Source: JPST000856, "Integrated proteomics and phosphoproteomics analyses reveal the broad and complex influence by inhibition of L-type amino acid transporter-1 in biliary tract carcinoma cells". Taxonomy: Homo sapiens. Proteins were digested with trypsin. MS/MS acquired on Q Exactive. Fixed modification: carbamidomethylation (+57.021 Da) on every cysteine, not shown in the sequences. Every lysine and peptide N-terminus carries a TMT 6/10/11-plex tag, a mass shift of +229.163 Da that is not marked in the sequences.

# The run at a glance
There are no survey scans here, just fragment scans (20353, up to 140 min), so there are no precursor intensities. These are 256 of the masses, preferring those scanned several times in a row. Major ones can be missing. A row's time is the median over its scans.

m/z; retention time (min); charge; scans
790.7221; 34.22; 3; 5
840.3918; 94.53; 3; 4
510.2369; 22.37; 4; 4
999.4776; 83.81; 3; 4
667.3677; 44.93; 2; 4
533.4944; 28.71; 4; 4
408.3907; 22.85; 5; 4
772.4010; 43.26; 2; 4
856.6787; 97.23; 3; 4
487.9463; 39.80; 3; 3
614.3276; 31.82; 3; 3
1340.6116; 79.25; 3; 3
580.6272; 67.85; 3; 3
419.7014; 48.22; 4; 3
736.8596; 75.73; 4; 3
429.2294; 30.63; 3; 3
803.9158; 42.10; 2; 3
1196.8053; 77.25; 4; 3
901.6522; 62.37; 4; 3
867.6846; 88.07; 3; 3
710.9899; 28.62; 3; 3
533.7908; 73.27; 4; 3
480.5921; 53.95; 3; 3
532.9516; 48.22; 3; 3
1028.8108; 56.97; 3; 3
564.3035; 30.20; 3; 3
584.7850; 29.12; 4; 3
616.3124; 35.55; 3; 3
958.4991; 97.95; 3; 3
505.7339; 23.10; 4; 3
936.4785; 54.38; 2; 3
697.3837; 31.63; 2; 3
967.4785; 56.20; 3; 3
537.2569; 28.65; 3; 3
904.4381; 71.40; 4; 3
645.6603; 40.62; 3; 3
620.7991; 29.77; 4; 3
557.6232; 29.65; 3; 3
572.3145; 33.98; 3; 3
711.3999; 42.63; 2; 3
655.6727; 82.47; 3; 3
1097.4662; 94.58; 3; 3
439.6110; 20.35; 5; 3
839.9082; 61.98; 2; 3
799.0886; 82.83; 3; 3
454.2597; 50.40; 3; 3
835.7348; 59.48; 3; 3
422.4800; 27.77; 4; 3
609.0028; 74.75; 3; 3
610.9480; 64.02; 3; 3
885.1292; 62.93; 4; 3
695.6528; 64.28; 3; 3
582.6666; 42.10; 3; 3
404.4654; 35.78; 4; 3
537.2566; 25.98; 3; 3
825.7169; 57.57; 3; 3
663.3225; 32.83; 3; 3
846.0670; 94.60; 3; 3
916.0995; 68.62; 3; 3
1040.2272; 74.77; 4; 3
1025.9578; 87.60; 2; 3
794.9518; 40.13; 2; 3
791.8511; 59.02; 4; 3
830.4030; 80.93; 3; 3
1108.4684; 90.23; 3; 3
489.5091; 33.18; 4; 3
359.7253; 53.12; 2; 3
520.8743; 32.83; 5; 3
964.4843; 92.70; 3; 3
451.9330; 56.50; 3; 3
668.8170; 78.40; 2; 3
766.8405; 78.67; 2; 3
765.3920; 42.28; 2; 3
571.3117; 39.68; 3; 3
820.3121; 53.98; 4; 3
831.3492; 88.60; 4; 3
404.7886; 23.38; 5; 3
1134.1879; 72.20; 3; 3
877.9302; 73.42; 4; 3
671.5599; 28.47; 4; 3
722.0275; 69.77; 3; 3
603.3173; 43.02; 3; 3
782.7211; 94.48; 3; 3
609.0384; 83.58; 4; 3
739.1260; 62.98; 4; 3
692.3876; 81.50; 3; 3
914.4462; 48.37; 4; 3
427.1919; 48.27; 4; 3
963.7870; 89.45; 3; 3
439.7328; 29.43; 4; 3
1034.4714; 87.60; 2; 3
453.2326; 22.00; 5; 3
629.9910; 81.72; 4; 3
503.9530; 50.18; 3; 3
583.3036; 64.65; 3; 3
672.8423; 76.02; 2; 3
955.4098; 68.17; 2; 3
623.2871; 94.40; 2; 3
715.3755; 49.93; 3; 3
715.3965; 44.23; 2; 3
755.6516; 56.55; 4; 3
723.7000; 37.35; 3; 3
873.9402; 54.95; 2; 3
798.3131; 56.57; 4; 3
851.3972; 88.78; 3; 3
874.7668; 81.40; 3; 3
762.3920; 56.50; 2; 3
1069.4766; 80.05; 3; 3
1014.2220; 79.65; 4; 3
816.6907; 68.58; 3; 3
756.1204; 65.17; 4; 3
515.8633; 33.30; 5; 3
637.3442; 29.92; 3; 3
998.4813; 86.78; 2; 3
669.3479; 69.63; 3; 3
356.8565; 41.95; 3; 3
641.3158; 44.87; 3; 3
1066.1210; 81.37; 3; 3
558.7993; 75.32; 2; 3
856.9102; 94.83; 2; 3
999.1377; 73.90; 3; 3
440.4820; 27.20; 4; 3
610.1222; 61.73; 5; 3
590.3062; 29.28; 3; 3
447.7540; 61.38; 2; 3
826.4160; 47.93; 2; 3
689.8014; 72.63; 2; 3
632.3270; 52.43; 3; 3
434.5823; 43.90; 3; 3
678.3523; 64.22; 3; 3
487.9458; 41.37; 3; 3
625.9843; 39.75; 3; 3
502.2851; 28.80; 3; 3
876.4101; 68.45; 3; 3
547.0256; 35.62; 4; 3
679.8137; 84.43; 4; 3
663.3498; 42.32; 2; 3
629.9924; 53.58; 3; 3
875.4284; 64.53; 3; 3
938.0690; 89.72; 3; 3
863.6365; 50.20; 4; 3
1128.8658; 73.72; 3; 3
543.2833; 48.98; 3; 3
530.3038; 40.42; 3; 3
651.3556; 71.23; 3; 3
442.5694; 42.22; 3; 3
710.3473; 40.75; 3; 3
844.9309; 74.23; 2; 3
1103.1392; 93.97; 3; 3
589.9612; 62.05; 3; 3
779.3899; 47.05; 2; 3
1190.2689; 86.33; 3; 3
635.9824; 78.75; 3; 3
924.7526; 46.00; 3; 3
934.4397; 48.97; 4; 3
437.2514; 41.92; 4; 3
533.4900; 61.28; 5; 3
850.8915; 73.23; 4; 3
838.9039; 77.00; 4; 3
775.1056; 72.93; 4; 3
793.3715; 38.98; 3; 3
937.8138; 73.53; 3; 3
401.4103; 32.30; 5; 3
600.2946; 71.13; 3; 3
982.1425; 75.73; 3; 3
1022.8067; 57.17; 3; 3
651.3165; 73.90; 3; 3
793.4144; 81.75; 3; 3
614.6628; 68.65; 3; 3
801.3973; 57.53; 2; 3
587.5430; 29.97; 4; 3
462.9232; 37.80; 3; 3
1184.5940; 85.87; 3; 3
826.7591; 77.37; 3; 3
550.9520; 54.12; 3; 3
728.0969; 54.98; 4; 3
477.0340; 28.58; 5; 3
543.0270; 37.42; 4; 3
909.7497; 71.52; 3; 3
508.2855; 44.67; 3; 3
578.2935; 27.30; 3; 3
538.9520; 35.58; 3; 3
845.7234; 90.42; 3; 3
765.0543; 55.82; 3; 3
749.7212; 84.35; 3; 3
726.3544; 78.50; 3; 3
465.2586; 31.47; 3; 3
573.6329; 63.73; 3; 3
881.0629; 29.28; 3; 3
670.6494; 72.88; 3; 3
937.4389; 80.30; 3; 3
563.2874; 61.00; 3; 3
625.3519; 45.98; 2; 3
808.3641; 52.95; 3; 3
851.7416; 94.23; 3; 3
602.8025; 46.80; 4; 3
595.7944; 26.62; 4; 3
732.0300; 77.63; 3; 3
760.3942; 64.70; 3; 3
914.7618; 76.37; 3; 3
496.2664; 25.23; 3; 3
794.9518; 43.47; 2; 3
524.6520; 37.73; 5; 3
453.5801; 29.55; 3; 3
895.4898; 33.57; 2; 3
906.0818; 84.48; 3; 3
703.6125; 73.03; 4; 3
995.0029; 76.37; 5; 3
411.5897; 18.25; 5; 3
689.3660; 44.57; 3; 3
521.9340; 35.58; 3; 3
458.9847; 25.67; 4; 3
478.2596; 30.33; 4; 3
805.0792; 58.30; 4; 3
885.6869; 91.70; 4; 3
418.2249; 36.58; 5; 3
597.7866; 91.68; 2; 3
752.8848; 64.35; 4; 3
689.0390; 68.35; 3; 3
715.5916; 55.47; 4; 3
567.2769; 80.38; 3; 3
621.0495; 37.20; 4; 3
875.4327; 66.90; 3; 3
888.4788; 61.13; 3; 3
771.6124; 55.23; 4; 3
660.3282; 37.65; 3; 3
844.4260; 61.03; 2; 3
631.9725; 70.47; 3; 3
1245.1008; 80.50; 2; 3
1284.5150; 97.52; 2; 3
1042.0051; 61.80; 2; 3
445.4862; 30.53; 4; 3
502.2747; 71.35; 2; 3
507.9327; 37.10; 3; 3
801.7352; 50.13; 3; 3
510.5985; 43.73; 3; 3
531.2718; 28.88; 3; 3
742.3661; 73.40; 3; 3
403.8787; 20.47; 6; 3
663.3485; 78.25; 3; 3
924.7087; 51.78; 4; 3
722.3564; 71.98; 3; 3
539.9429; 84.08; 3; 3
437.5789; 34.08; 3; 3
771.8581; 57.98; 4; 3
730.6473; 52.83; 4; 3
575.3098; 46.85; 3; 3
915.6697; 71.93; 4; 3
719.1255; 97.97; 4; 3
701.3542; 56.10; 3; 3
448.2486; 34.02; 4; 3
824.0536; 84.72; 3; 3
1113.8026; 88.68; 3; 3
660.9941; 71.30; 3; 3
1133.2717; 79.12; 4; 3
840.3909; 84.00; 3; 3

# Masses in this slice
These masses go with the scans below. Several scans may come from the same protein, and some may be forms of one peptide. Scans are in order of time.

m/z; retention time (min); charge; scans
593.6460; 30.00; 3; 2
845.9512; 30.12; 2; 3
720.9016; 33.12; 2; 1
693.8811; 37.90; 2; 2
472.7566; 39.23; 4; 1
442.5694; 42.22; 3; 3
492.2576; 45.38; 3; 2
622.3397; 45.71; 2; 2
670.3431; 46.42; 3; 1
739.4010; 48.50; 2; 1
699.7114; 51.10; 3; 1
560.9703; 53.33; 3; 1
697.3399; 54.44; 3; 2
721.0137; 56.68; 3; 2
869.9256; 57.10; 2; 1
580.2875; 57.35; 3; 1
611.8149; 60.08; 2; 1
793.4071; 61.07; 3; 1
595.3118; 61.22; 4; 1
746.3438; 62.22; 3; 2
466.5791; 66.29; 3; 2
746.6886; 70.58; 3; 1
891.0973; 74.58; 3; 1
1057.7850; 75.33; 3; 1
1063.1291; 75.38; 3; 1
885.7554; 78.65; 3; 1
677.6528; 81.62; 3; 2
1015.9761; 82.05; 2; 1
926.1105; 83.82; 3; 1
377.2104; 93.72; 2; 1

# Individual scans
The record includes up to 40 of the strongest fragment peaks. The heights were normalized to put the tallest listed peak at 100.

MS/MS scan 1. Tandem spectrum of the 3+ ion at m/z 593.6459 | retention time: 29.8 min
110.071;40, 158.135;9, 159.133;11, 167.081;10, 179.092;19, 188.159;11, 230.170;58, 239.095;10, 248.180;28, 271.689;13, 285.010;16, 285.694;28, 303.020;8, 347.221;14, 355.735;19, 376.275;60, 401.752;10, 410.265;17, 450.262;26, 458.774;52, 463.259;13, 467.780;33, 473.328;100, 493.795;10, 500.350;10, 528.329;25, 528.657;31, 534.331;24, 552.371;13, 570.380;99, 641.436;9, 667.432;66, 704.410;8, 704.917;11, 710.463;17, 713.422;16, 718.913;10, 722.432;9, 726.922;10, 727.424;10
Assignment: RRVS(+79.97)HS(+79.97)PPPK
Assignment confidence: 99%
Identified fragments:
immonium H	110.071
tag ion	230.170
b2^2	271.689
y3^2	285.694
b4-H3PO4^2	355.735
y1	376.275
y2	473.328
y3-H2O	552.371
y3	570.380
b3	641.436
y4	667.432
b4-H3PO4	710.463

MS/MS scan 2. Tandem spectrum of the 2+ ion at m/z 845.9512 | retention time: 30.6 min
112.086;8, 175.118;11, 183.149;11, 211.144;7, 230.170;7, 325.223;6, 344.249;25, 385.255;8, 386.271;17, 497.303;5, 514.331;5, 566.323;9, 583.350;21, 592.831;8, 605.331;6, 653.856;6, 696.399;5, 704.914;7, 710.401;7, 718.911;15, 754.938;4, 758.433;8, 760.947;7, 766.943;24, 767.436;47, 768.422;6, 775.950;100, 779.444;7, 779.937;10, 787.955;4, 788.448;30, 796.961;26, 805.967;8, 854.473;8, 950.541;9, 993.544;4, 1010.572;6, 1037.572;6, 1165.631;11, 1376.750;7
Assignment: RQS(+79.97)PSPSTRPIR
Assignment confidence: 95%
Identified fragments:
immonium R-NH3	112.086
y1	175.118
tag ion	230.170
y3	385.255
b1	386.271
b2-NH3	497.303
b2	514.331
b3-H3PO4	583.350
b5-H3PO4	767.436
precursor-H3PO4^2	796.961
y9-NH3	993.544
y9	1010.572

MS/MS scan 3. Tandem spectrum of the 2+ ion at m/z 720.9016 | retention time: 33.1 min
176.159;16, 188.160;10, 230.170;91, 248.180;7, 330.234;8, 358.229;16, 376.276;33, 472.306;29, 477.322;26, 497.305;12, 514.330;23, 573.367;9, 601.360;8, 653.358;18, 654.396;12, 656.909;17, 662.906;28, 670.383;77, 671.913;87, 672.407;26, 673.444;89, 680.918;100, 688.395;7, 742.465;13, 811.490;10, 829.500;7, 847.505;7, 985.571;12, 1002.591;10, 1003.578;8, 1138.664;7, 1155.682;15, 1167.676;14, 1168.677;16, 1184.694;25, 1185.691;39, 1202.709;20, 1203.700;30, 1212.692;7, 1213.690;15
Assignment: QRSS(+79.97)PVTK
Assignment confidence: 98%
Identified fragments:
tag ion	230.170
a1	330.234
b1	358.229
y1	376.276
y2	477.322
b2-NH3	497.305
b2	514.330
a3	573.367
b3	601.360
b4-H3PO4	670.383
precursor-H3PO4^2	671.913
y4	673.444
y5-H3PO4	742.465
y6-H3PO4	829.500

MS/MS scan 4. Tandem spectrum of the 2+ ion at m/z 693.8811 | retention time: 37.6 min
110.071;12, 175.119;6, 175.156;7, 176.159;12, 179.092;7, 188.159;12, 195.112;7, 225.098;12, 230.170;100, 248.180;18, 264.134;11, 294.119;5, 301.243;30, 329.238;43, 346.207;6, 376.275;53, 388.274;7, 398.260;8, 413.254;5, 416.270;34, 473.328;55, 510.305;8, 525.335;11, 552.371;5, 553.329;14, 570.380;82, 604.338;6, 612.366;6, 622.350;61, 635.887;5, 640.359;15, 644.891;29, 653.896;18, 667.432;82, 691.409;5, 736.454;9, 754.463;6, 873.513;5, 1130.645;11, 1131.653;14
Against scan 1, this peptide measures about 392.17 Da lighter. The peaks in common include scan 1's y1, y2, y3 and y4.
Assignment: VSHS(+79.97)PPPK
Assignment confidence: 99%
Identified fragments:
immonium H	110.071
internal-PP	195.112
internal-SH	225.098
tag ion	230.170
a1	301.243
b1	329.238
y1	376.275
a2	388.274
b2-H2O	398.260
b2	416.270
y2	473.328
a3	525.335
y3-H2O	552.371
b3	553.329
y3	570.380
b4-H3PO4	622.350
precursor-H3PO4^2	644.891
y4	667.432
y5-H3PO4	736.454
y6-H3PO4	873.513

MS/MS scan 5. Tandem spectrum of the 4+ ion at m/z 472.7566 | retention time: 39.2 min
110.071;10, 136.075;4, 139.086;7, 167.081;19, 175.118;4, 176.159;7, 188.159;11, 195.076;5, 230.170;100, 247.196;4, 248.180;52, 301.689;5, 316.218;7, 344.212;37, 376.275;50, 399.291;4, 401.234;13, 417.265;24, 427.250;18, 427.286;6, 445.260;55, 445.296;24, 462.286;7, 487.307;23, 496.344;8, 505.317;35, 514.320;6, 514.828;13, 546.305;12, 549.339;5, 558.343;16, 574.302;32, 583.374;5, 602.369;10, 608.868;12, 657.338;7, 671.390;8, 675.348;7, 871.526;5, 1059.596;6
Assignment: NTETSKS(+79.97)PEK
Assignment confidence: 98%
Identified fragments:
tag ion	230.170
y3^2	301.689
a1	316.218
b1	344.212
y1	376.275
a2	417.265
b2-H2O	427.250
internal-SK-H2O	427.286
b2	445.260
internal-SK	445.296
y2-H2O	487.307
y2	505.317
y5-H3PO4^2	514.828
a3	546.305
y6-H3PO4^2	558.343
b3	574.302
y3	602.369
y7-H3PO4^2	608.868
b4-H2O	657.338
y4-H3PO4	671.390
b4	675.348

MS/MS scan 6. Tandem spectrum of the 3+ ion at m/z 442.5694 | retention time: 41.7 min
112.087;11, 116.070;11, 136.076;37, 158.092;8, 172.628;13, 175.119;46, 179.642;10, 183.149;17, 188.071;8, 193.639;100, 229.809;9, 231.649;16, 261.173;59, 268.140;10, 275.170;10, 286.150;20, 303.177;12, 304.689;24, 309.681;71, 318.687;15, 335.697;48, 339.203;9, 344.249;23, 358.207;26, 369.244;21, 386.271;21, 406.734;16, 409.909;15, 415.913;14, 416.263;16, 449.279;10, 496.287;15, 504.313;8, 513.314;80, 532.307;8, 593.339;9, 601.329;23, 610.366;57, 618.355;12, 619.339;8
Assignment: RYS(+79.97)PPIQR
Assignment confidence: 99%
Identified fragments:
immonium R-NH3	112.087
immonium Y	136.076
y1-NH3	158.092
y1	175.119
b1^2	193.639
b2^2	275.170
y2-NH3	286.150
y2	303.177
b3-H3PO4^2	309.681
internal-PIQ	339.203
b4-H3PO4^2	358.207
b1	386.271
b5-H3PO4^2	406.734
precursor-H3PO4^3	409.909
y3	416.263
y4-NH3	496.287
y4	513.314
b2-NH3	532.307
y5-NH3	593.339
y5	610.366
b3-H3PO4	618.355

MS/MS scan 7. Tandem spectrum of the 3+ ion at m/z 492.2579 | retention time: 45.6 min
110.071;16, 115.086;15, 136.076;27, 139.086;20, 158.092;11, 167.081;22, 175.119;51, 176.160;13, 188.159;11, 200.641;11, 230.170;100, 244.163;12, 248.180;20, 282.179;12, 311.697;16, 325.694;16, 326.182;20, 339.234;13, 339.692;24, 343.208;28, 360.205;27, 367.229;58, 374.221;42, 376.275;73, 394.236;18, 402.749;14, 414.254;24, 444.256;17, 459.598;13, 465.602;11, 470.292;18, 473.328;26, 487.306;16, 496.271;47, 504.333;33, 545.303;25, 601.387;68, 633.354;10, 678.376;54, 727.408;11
Assignment: RTYS(+79.97)LTTPAR
Assignment confidence: 98%
Identified fragments:
immonium Y	136.076
y1-NH3	158.092
y1	175.119
tag ion	230.170
b2^2	244.163
b3^2	325.694
y3-NH3	326.182
y3	343.208
b4-H3PO4^2	360.205
y4	444.256
precursor-H3PO4^3	459.598
b2-NH3	470.292
y5	545.303
b3-NH3	633.354
y7-H3PO4	727.408

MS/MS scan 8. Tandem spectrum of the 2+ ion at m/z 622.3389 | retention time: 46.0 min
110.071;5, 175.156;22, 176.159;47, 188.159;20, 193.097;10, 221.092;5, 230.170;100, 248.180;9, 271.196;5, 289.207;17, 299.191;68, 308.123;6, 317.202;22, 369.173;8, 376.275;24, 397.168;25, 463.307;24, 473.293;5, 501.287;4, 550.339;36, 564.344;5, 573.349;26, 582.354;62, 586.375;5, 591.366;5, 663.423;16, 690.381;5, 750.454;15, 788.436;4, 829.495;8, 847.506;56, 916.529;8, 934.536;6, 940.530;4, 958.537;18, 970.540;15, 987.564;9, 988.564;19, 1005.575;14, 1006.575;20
Assignment: S(+79.97)PSLSSK
Assignment confidence: 99%
Identified fragments:
tag ion	230.170
a1	369.173
y1	376.275
b1	397.168
y2	463.307
y3	550.339
precursor-H3PO4^2	573.349
y4	663.423
y5	750.454
y6-H2O	829.495
y6	847.506

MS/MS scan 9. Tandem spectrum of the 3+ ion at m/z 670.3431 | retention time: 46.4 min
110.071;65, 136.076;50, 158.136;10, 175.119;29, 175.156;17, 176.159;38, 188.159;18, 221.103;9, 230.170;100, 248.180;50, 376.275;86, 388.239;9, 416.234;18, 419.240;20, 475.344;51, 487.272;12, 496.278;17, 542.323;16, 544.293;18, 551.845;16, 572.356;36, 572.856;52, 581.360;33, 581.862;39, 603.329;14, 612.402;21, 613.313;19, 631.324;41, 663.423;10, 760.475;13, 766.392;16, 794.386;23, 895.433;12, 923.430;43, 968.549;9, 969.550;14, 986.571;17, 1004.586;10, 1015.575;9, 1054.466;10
Assignment: GEAGSYEMTNQHVK
Assignment confidence: 99%
Identified fragments:
immonium H	110.071
immonium Y	136.076
tag ion	230.170
y1	376.275
a2	388.239
b2	416.234
y5-NH3^2	419.240
y2	475.344
b3	487.272
b4	544.293
a5	603.329
y3	612.402
b5-H2O	613.313
b5	631.324
a6	766.392
b6	794.386
a7	895.433
b7	923.430
b8	1054.466

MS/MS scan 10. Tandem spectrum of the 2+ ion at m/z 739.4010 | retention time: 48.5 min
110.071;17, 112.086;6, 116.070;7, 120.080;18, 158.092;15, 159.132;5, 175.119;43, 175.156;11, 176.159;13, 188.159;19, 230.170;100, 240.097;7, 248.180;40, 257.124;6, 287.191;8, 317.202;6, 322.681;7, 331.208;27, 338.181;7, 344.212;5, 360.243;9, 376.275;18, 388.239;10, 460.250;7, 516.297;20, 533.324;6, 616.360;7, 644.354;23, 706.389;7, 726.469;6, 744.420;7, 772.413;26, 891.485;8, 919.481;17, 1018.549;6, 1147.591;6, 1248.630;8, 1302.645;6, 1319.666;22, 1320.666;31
Assignment: GTQQQFVEGVR
Assignment confidence: 99%
Identified fragments:
immonium R-NH3	112.086
immonium F	120.080
y1-NH3	158.092
y1	175.119
tag ion	230.170
b1	287.191
y3	331.208
a2	360.243
b2	388.239
y4	460.250
b3	516.297
a4	616.360
b4	644.354
y6	706.389
a5	744.420
b5	772.413
a6	891.485
b6	919.481
b7	1018.549
b8	1147.591

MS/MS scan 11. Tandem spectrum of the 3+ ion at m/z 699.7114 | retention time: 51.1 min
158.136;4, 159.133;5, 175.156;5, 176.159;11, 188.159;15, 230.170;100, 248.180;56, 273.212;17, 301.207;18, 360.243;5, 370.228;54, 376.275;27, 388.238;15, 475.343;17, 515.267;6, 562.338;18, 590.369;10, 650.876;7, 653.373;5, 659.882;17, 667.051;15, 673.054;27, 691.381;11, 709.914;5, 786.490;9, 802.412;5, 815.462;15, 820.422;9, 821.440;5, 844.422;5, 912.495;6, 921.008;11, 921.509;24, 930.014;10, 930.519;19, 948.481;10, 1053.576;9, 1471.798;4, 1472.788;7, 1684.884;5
Assignment: AS(+79.97)PNLKQEEGEK
Assignment confidence: 99%
Identified fragments:
tag ion	230.170
a1	273.212
b1	301.207
b2-H3PO4	370.228
y1	376.275
y3	562.338
b7-H3PO4^2	590.369
y7^2	653.373
precursor-H3PO4^3	667.051
y4	691.381
y8^2	709.914
y5-H2O	802.412
y10^2	815.462
y5	820.422
y6	948.481

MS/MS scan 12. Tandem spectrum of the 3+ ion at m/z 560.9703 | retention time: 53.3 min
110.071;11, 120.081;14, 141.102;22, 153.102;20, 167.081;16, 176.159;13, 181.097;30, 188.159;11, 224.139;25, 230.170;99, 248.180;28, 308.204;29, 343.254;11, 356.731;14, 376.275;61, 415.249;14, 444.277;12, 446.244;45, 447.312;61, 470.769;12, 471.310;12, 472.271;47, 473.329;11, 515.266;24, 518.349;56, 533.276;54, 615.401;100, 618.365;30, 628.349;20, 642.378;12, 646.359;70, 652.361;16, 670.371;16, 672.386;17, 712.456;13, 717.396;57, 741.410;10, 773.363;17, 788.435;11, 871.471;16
Assignment: TDSLAAT(+79.97)PPAAK
Assignment confidence: 99%
Identified fragments:
tag ion	230.170
y4^2	308.204
y5^2	356.731
y1	376.275
b2	446.244
y2	447.312
b3-H2O	515.266
y3	518.349
b3	533.276
y4	615.401
a4	618.365
b4-H2O	628.349
b4	646.359
y5	712.456
b5	717.396
b6	788.435
b7-H3PO4	871.471

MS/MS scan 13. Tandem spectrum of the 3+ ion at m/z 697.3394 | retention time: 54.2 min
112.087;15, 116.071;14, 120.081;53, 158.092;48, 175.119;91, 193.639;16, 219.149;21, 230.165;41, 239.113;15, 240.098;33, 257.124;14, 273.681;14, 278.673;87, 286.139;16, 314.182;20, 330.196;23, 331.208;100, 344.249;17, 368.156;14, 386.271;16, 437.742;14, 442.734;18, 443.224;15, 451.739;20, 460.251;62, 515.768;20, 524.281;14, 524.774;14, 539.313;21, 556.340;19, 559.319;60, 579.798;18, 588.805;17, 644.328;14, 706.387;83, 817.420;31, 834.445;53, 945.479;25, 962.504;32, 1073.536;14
Relative to scan 10, this peptide measures about 612.21 Da heavier. The peaks in common include scan 10's y1, y3, y4 and y6.
Assignment: RTS(+79.97)MGGTQQQFVEGVR
Assignment confidence: 80%
Competing matches: RT(+79.97)SMGGTQQQFVEGVR, probability 15%; RTSMGGT(+79.97)QQQFVEGVR, probability 5%
Positional isomers that this scan does not fully resolve.
Identified fragments, assuming the first:
immonium R-NH3	112.087
immonium F	120.081
y1-NH3	158.092
y1	175.119
b1^2	193.639
internal-QQ	257.124
b3-H3PO4^2	278.673
internal-VEG	286.139
y3-NH3	314.182
y3	331.208
b1	386.271
y4-NH3	443.224
b7-H3PO4^2	451.739
y4	460.251
b8-H3PO4^2	515.768
b3-H3PO4	556.340
y5	559.319
b9-H3PO4^2	579.798
y12-H2O^2	644.328
y6	706.387
y7-NH3	817.420
y7	834.445
y8-NH3	945.479
y8	962.504
y9-NH3	1073.536

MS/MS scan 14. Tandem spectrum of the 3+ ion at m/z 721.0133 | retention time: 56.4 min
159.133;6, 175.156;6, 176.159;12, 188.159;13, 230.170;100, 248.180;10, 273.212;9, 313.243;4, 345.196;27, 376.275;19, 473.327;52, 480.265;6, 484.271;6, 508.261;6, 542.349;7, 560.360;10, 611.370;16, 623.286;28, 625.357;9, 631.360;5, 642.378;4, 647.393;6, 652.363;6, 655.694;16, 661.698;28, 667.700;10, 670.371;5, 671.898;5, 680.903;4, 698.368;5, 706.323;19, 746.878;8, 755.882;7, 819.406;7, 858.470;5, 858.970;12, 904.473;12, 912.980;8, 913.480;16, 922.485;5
Assignment: DYDT(+79.97)LSKCS(+79.97)PK
Assignment confidence: 40%
Competing matches: DYDT(+79.97)LS(+79.97)KCSPK, probability 35%; DYDTLS(+79.97)KCS(+79.97)PK, probability 20%
Positional isomers that this scan does not fully resolve.
Identified fragments, assuming the first:
tag ion	230.170
b1	345.196
y1	376.275
y2	473.327
a2	480.265
b2	508.261
y3-H3PO4	542.349
b3	623.286
b4-H3PO4	706.323
b5-H3PO4	819.406

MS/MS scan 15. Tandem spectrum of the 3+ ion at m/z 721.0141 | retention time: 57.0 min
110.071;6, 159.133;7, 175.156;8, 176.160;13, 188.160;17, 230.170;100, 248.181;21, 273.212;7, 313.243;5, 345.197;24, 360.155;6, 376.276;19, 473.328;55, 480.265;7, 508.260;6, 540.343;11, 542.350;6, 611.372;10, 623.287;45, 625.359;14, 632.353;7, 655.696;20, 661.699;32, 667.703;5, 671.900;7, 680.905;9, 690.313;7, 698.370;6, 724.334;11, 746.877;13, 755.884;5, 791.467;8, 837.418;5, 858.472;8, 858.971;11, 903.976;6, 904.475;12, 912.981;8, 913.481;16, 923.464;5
Assignment: DYDTLS(+79.97)KCS(+79.97)PK
Assignment confidence: 99%
Identified fragments:
tag ion	230.170
b1	345.197
y1	376.276
y2	473.328
a2	480.265
b2	508.260
y3-H3PO4	542.350
b3	623.287
b7-H3PO4^2	632.353
b4	724.334
b5	837.418

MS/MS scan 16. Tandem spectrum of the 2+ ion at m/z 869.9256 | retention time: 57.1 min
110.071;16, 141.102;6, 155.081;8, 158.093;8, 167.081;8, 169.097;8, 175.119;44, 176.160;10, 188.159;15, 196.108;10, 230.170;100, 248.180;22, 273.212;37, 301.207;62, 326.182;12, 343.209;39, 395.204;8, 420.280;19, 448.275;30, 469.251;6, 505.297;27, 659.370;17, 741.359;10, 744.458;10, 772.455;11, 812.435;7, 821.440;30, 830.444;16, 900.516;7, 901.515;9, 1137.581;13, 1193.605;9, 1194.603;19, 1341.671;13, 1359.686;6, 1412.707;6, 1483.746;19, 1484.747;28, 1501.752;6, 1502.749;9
Assignment: AFGPGLQGGSAGS(+79.97)PAR
Assignment confidence: 95%
Identified fragments:
internal-PA-CO	141.102
internal-GP	155.081
y1-NH3	158.093
internal-PA	169.097
y1	175.119
tag ion	230.170
a1	273.212
b1	301.207
y3-NH3	326.182
y3	343.209
a2	420.280
b2	448.275
y5-H3PO4	469.251
b3	505.297
b5	659.370
y9-H3PO4	741.359
a6	744.458
b6	772.455
b7	900.516
y14-H3PO4	1193.605

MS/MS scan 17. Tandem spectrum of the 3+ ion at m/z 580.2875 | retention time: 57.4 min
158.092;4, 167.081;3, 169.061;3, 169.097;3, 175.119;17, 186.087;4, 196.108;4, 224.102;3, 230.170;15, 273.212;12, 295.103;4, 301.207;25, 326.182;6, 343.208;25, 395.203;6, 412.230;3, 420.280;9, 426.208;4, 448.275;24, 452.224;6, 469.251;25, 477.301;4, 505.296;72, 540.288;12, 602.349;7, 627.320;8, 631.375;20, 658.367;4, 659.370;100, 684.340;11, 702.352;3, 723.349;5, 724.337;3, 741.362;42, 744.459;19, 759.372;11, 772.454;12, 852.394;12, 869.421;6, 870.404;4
The same neutral mass as scan 16, in a different charge state and at about the same time. The peaks in common include that scan's b1, b2, b3, b5, b6, y1 and y3.
Assignment: AFGPGLQGGSAGS(+79.97)PAR
Assignment confidence: 99%
Identified fragments:
y1-NH3	158.092
internal-PA	169.097
y1	175.119
internal-QG	186.087
tag ion	230.170
a1	273.212
b1	301.207
y3-NH3	326.182
y3	343.208
y4-H3PO4	412.230
a2	420.280
b2	448.275
y5-H3PO4	469.251
a3	477.301
b3	505.296
y6-H3PO4	540.288
b4	602.349
y7-H3PO4	627.320
a5	631.375
b5	659.370
y8-H3PO4	684.340
y9-H3PO4	741.362
a6	744.459
b6	772.454
y10-H3PO4	869.421

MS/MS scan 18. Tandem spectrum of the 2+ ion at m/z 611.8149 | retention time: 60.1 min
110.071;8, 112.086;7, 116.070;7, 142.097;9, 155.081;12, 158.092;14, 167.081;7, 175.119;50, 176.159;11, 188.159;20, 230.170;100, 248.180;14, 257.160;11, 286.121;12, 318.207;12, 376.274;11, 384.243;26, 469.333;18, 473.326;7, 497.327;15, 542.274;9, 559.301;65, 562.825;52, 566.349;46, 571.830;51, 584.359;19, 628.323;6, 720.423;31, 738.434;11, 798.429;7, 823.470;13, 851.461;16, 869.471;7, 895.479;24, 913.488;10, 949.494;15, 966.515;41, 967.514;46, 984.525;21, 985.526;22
Assignment: PGLS(+79.97)PGMVR
Assignment confidence: 99%
Identified fragments:
immonium R-NH3	112.086
internal-PG	155.081
y1-NH3	158.092
y1	175.119
tag ion	230.170
y2-NH3	257.160
internal-PGM	286.121
b2	384.243
a3	469.333
b3	497.327
y5-NH3	542.274
y5	559.301
precursor-H3PO4^2	562.825
b4-H3PO4	566.349
y6-H3PO4	628.323
b6-H3PO4	720.423
y8-H3PO4	798.429
b7-H3PO4	851.461

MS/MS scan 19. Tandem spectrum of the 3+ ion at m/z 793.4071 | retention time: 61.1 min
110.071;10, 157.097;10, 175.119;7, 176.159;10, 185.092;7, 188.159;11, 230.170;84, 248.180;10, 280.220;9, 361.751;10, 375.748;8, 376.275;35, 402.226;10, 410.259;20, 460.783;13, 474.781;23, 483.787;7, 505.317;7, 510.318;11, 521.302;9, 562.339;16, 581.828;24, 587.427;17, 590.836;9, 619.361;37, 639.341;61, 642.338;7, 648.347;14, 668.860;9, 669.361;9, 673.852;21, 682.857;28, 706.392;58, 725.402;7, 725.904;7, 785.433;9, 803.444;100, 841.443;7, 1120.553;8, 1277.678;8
Assignment: KYS(+79.97)EVDDSLPSGGEK
Assignment confidence: 99%
Identified fragments:
internal-PS-CO	157.097
internal-PS	185.092
tag ion	230.170
b2^2	375.748
y1	376.275
y6^2	402.226
b3-H3PO4^2	410.259
b4-H3PO4^2	474.781
y2	505.317
y3	562.339
b6-H3PO4^2	581.828
b1	587.427
y4	619.361
b7-H3PO4^2	639.341
b8-H3PO4^2	682.857
y5	706.392
y6-H2O	785.433
y6	803.444
b7-H3PO4	1277.678

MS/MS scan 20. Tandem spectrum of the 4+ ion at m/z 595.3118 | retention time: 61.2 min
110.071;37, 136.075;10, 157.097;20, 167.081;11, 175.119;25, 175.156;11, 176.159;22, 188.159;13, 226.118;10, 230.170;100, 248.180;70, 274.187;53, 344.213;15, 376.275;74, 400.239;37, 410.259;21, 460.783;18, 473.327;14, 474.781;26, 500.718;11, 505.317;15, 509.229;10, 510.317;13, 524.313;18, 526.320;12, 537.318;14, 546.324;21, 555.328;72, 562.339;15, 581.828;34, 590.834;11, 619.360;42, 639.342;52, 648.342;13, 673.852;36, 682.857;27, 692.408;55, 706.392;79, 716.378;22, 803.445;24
Same neutral mass as scan 19, at another charge and at about the same time. Recurring here: scan 19's y1, y2, y3, y4, y5 and y6.
Assignment: KYS(+79.97)EVDDSLPSGGEK
Assignment confidence: 99%
Identified fragments:
immonium Y	136.075
tag ion	230.170
y1	376.275
b3-H3PO4^2	410.259
b4-H3PO4^2	474.781
y2	505.317
b5-H3PO4^2	524.313
y3	562.339
b6-H3PO4^2	581.828
y4	619.360
b7-H3PO4^2	639.342
b8-H3PO4^2	682.857
y5	706.392
y6	803.445

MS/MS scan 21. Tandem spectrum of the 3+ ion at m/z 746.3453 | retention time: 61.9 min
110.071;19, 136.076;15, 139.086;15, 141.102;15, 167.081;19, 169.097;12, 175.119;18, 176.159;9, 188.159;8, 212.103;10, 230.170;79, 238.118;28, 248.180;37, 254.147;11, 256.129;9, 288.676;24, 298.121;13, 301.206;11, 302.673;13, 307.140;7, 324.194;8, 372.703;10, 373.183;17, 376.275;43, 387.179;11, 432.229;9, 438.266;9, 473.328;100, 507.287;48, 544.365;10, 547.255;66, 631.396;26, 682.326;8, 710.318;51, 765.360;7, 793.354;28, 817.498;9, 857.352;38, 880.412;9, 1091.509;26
Assignment: SDDYM(+15.99)PMS(+79.97)PASVSAPK
Assignment confidence: 98%
Identified fragments:
immonium Y	136.076
internal-PA-CO	141.102
internal-PA	169.097
tag ion	230.170
internal-PAS-H2O	238.118
internal-PAS	256.129
y1	376.275
b2	432.229
y2	473.328
y3	544.365
b3	547.255
y4	631.396
y11-NH3^2	682.326
b4	710.318
b5-CH4SO	793.354
y6	817.498
b5	857.352

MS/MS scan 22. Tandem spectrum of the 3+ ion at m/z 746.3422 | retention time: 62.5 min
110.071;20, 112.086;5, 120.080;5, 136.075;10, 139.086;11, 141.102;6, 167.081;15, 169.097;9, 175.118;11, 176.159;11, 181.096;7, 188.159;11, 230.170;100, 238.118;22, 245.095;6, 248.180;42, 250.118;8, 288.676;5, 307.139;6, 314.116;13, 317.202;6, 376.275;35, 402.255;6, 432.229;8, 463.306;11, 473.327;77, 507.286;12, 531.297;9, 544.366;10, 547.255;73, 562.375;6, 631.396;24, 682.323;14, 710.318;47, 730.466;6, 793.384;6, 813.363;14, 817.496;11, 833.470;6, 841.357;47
The same precursor as scan 21. A modification may sit on another residue here, which would move the fragments between the two sites. Shared peaks include that scan's b2, b3, b4, y1, y2, y3, y4 and y6.
Assignment: SDDYMPM(+15.99)S(+79.97)PASVSAPK
Assignment confidence: 90%
Identified fragments:
immonium Y	136.075
internal-PA-CO	141.102
internal-PA	169.097
tag ion	230.170
internal-PM(+15.99)	245.095
b1	317.202
y1	376.275
b2	432.229
y2	473.327
y3	544.366
b3	547.255
y4	631.396
a4	682.323
b4	710.318
y5	730.466
a5	813.363
y6	817.496
b5	841.357

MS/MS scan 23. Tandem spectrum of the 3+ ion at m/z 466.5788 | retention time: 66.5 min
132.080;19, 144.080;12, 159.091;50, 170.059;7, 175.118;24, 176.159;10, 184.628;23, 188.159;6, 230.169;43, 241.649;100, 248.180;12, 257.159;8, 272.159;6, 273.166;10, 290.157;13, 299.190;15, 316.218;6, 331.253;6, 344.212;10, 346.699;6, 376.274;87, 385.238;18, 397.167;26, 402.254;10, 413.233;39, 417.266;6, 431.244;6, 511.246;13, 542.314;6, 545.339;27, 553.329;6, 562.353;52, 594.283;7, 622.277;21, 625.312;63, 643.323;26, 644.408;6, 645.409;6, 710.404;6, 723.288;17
Assignment: S(+79.97)PQMVSAIVR selected as M+1
Assignment confidence: 75%
Competing matches: another sequence or form, probability 25%
Identified fragments:
y1	175.118
tag ion	230.169
y2-NH3	257.159
b1	397.167
y5	545.339
a3	594.283
b3	622.277
y6	644.408
y6 iso1	645.409

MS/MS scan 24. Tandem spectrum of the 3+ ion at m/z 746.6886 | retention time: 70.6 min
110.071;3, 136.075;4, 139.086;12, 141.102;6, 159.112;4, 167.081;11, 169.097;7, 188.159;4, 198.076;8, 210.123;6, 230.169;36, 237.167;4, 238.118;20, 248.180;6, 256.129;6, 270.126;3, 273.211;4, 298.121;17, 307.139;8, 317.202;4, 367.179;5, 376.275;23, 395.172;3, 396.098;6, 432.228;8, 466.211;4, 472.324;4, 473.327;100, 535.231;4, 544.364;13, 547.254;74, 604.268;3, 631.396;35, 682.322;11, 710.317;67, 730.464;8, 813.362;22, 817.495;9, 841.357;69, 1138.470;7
Assignment: SDDYMPM(+15.99)S(+79.97)PASVSAPK selected as M+1
Assignment confidence: 98%
Identified fragments:
immonium Y	136.075
internal-PA-CO	141.102
internal-PA	169.097
tag ion	230.169
y2^2	237.167
internal-PAS-H2O	238.118
internal-PAS	256.129
b1	317.202
y1	376.275
b2	432.228
y2	473.327
y3	544.364
b3	547.254
y4	631.396
a4	682.322
b4	710.317
y5	730.464
a5	813.362
y6	817.495
b5	841.357

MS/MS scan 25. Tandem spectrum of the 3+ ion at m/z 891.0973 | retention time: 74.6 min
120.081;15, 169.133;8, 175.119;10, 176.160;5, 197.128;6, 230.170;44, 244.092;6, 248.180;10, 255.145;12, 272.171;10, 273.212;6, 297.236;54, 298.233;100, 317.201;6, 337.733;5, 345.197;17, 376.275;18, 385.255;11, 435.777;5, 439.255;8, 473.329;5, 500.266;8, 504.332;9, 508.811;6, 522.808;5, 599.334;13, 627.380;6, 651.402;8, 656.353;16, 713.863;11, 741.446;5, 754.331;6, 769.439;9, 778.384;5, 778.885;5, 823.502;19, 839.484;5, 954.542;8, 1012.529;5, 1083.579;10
Assignment: DKPASSM(+15.99)S(+79.97)DDEMPVLEIPR
Assignment confidence: 75%
Competing matches: DKPAS(+79.97)SM(+15.99)SDDEMPVLEIPR, probability 10%; DKPASS(+79.97)M(+15.99)SDDEMPVLEIPR, probability 10%
Positional isomers that this scan does not fully resolve.
Identified fragments, assuming the first:
y1	175.119
tag ion	230.170
y2-NH3	255.145
y2	272.171
a1	317.201
b1	345.197
y3	385.255
b4^2	435.777
internal-PVLE	439.255
b6^2	522.808
y5	627.380
y7	823.502
y8	954.542
y9	1083.579

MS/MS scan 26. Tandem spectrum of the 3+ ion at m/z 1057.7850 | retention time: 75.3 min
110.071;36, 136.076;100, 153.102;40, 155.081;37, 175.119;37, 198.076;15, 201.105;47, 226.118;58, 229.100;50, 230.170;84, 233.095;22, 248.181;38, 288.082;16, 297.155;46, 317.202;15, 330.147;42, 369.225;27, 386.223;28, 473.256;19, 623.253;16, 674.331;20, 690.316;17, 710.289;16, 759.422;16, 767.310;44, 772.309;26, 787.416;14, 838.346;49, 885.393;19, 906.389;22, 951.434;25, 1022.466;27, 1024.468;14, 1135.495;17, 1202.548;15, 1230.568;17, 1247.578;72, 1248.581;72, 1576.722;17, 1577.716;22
Assignment: SS(+79.97)SSNLGADDGYMPMTPGAALAGSGSGSCR selected as M+1
Assignment confidence: 50%
Competing matches: SSS(+79.97)SNLGADDGYMPMTPGAALAGSGSGSCR selected as M+1, probability 25%; SSSS(+79.97)NLGADDGYMPMTPGAALAGSGSGSCR selected as M+1, probability 25%
Positional isomers that this scan does not fully resolve.
Identified fragments, assuming the first:
immonium Y	136.076
internal-PG	155.081
y1	175.119
internal-MP-CO	201.105
internal-PGA	226.118
internal-MP	229.100
tag ion	230.170
internal-MT	233.095
internal-DDG	288.082
internal-PGAA	297.155
b1	317.202
internal-PMT	330.147
b2-H3PO4	386.223
b3-H3PO4	473.256
y6	623.253
b5-H3PO4	674.331
y7	710.289
y8	767.310
b5	772.309
b6-H3PO4	787.416
y9	838.346
b6	885.393
y10	951.434
y11	1022.466
b11-H3PO4	1202.548
y14	1247.578
y14 iso1	1248.581
y17	1576.722
y17 iso1	1577.716

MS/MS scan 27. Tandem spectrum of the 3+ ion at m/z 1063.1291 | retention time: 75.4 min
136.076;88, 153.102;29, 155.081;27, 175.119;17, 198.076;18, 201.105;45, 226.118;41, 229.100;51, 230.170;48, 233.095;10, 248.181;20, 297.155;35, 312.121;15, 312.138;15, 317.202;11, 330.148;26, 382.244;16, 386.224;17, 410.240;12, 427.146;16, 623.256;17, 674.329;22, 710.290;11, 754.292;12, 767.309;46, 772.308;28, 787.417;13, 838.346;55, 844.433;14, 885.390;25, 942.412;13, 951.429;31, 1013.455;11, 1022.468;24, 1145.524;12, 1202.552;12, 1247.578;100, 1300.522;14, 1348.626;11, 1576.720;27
Assignment: SS(+79.97)SSNLGADDGYM(+15.99)PMTPGAALAGSGSGSCR selected as M+1
Assignment confidence: 65%
Competing matches: SSS(+79.97)SNLGADDGYM(+15.99)PMTPGAALAGSGSGSCR selected as M+1, probability 25%; SSSS(+79.97)NLGADDGYM(+15.99)PMTPGAALAGSGSGSCR selected as M+1, probability 5%
Positional isomers that this scan does not fully resolve.
Identified fragments, assuming the first:
immonium Y	136.076
internal-PG	155.081
y1	175.119
internal-PM-CO	201.105
internal-PGA	226.118
internal-PM	229.100
tag ion	230.170
internal-MT	233.095
internal-PGAA	297.155
internal-PMT-H2O	312.138
b1	317.202
internal-PMT	330.148
b2-H3PO4	386.224
internal-PGAAL	410.240
y6	623.256
b5-H3PO4	674.329
y7	710.290
b5-H2O	754.292
y8	767.309
b5	772.308
b6-H3PO4	787.417
y9	838.346
b7-H3PO4	844.433
b6	885.390
b7	942.412
y10	951.429
b8	1013.455
y11	1022.468
b10-H3PO4	1145.524
b11-H3PO4	1202.552
y14	1247.578
b11	1300.522
y15	1348.626
y17	1576.720

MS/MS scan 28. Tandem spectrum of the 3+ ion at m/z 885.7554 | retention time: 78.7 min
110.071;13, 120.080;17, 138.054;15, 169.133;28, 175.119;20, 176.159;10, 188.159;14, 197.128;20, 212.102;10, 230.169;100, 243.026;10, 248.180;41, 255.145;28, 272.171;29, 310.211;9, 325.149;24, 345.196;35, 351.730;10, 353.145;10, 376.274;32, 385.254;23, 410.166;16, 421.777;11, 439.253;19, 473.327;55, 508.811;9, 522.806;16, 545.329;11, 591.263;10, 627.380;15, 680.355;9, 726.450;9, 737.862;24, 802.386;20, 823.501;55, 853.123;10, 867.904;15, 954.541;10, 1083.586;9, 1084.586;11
Assignment: DKPASSMS(+79.97)DDEMPVLEIPR
Assignment confidence: 75%
Competing matches: DKPAS(+79.97)SMSDDEMPVLEIPR, probability 10%; DKPASS(+79.97)MSDDEMPVLEIPR, probability 10%
Positional isomers that this scan does not fully resolve.
Identified fragments, assuming the first:
internal-PV-CO	169.133
y1	175.119
internal-PV	197.128
tag ion	230.169
y2-NH3	255.145
y2	272.171
internal-PVL	310.211
b1	345.196
b2^2	351.730
y3	385.254
internal-PVLE	439.253
b6^2	522.806
y5	627.380
b9-H3PO4^2	680.355
y6	726.450
b10-H3PO4^2	737.862
b11-H3PO4^2	802.386
y7	823.501
b12-H3PO4^2	867.904
y8	954.541
y9	1083.586
y9 iso1	1084.586

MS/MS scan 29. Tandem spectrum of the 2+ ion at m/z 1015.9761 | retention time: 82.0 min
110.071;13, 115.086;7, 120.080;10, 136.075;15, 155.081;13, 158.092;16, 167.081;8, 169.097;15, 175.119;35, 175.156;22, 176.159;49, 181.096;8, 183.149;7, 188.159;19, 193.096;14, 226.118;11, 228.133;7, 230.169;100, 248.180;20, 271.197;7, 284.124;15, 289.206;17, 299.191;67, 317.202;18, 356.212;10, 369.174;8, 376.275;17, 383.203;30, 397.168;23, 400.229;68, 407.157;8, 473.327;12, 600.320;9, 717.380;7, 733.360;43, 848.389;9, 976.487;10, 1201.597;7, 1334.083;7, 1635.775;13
Assignment: SPGEY(+79.97)INIDFGEPGAR
Assignment confidence: 45%
Competing matches: S(+79.97)PGEYINIDFGEPGAR, probability 45%
Positional isomers that this scan does not fully resolve.
Identified fragments, assuming the first:
immonium F	120.080
immonium Y	136.075
y1-NH3	158.092
y1	175.119
internal-PGA	226.118
tag ion	230.169
internal-PGE	284.124
a1	289.206
b1	317.202
y4-NH3	383.203
y4	400.229
b4	600.320
y7	733.360
y8	848.389

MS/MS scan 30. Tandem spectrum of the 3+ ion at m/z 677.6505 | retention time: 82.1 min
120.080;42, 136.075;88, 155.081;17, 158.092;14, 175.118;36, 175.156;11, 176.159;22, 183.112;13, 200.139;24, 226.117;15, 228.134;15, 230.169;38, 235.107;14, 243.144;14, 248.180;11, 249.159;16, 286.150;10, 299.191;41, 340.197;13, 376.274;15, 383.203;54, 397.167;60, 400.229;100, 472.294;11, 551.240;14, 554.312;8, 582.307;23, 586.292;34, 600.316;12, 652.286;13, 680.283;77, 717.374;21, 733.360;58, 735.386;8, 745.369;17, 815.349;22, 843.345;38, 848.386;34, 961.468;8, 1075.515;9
Assignment: S(+79.97)PGEYINIDFGEPGAR
Assignment confidence: 99%
Identified fragments:
immonium F	120.080
immonium Y	136.075
internal-PG	155.081
y1-NH3	158.092
y1	175.118
internal-IN-CO	200.139
internal-PGA	226.117
internal-IN	228.134
tag ion	230.169
y3-NH3	286.150
y4-NH3	383.203
b1	397.167
y4	400.229
b3	551.240
b4-H3PO4	582.307
y6	586.292
a4	652.286
b4	680.283
y7	733.360
b5-H3PO4	745.369
a5	815.349
b5	843.345
y8	848.386
y9	961.468
y10	1075.515

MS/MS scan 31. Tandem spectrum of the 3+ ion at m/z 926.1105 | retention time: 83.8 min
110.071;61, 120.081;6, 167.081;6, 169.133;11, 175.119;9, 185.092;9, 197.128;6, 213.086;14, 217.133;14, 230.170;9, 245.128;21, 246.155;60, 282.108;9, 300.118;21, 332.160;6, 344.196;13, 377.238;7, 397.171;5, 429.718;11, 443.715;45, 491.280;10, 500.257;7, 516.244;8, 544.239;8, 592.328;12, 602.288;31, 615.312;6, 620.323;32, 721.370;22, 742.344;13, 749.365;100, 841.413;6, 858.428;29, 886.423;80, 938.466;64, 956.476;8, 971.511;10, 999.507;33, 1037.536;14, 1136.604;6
Assignment: FNEEHIPDSPFVVPVAS(+79.97)PSGDAR
Assignment confidence: 98%
Identified fragments:
immonium H	110.071
immonium F	120.081
internal-SP-H2O	167.081
internal-VP-CO	169.133
y1	175.119
internal-SP	185.092
internal-VP	197.128
internal-PD	213.086
internal-PF-CO	217.133
tag ion	230.170
internal-PF	245.128
y2	246.155
internal-PDS-H2O	282.108
internal-PDS	300.118
internal-SPF	332.160
internal-PFV	344.196
b1	377.238
internal-PDSP	397.171
b5^2	443.715
b2	491.280
b6^2	500.257
internal-PDSPF	544.239
a3	592.328
y6	602.288
b3	620.323
a4	721.370
y8-H3PO4	742.344
b4	749.365
y9-H3PO4	841.413
a5	858.428
b5	886.423
y10-H3PO4	938.466
a6	971.511
b6	999.507
y11-H3PO4	1037.536
y12-H3PO4	1136.604

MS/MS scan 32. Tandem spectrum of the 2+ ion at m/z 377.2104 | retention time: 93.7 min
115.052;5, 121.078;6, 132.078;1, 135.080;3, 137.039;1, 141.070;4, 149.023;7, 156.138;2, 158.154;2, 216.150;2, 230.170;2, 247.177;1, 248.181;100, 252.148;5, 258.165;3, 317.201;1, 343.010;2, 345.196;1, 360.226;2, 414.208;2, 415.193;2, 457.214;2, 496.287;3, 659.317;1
Assignment: not identified

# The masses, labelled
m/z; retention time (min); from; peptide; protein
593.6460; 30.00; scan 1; RRVS(+79.97)HS(+79.97)PPPK; SRRM1
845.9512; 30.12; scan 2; RQS(+79.97)PSPSTRPIR; SRRM1
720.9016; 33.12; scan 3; QRSS(+79.97)PVTK; SRRM1
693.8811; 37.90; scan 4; VSHS(+79.97)PPPK; SRRM1
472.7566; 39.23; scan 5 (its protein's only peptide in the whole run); NTETSKS(+79.97)PEK; AP3D1 (or a close relative) (rests on one peptide)
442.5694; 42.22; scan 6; RYS(+79.97)PPIQR; SRRM1
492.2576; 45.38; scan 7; RTYS(+79.97)LTTPAR; IRS2
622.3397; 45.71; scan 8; S(+79.97)PSLSSK; SRRM1 (or a close relative)
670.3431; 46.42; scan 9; GEAGSYEMTNQHVK; CTDSPL2
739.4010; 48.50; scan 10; GTQQQFVEGVR; CTNNB1
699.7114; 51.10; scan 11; AS(+79.97)PNLKQEEGEK; TRERF1
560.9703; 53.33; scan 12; TDSLAAT(+79.97)PPAAK; IRS2
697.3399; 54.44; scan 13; RTS(+79.97)MGGTQQQFVEGVR (site uncertain); CTNNB1
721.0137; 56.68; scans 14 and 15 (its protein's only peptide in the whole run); DYDTLS(+79.97)KCS(+79.97)PK; BAIAP2L1 (rests on one peptide)
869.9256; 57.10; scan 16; AFGPGLQGGSAGS(+79.97)PAR; FLNA
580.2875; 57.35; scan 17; AFGPGLQGGSAGS(+79.97)PAR; FLNA
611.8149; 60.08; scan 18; PGLS(+79.97)PGMVR; FLNA
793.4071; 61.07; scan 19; KYS(+79.97)EVDDSLPSGGEK; CTDSPL2
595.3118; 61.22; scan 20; KYS(+79.97)EVDDSLPSGGEK; CTDSPL2
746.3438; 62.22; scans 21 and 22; SDDYM(+15.99)PMS(+79.97)PASVSAPK; IRS2
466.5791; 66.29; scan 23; S(+79.97)PQMVSAIVR selected as M+1 (uncertain); CTNNB1, if the peptide is right
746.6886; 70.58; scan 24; SDDYMPM(+15.99)S(+79.97)PASVSAPK selected as M+1; IRS2
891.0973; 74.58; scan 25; DKPASSM(+15.99)S(+79.97)DDEMPVLEIPR (site uncertain); TRERF1
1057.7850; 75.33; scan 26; SS(+79.97)SSNLGADDGYMPMTPGAALAGSGSGSCR selected as M+1 (site uncertain); IRS2
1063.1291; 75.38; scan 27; SS(+79.97)SSNLGADDGYM(+15.99)PMTPGAALAGSGSGSCR selected as M+1 (site uncertain); IRS2
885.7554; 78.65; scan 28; DKPASSMS(+79.97)DDEMPVLEIPR (site uncertain); TRERF1
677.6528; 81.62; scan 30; S(+79.97)PGEYINIDFGEPGAR; IRS2
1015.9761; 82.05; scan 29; SPGEY(+79.97)INIDFGEPGAR (site uncertain); IRS2
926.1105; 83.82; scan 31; FNEEHIPDSPFVVPVAS(+79.97)PSGDAR; FLNA
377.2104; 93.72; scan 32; no label; -

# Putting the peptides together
- Scans 1, 2, 3, 4, 6 and 8: 6 peptides of Serine/arginine repetitive matrix protein 1 (SRRM1, Q8IYB3). These scans cover residues 595-602, 633-650, 653-659 and 711-722 of its 904 residues. 1 of the peptides could also come from a close relative.
- Scans 7, 12, 21, 22, 24, 26, 27, 29 and 30: 5 peptides of Insulin receptor substrate 2 (IRS2, Q9Y4H2). These scans cover residues 344-355, 574-583, 642-687 and 915-930 of its 1338 residues.
- Scans 9, 19 and 20: 2 peptides of CTD small phosphatase-like protein 2 (CTDSPL2, Q05D32). These scans cover residues 26-40 and 108-121 of its 466 residues.
- Scans 10 and 13: 2 peptides of Catenin beta-1 (CTNNB1, P35222). These scans cover residues 550-565 of its 781 residues. Scan 23 may belong here too.
- Scans 11, 25 and 28: 2 peptides of Transcriptional-regulating factor 1 (TRERF1, Q96PN7). These scans cover residues 539-550 and 614-632 of its 1200 residues.
- Scans 16, 17, 18 and 31: 3 peptides of Filamin-A (FLNA, P21333). These scans cover residues 1072-1087, 1456-1464 and 2311-2333 of its 2647 residues.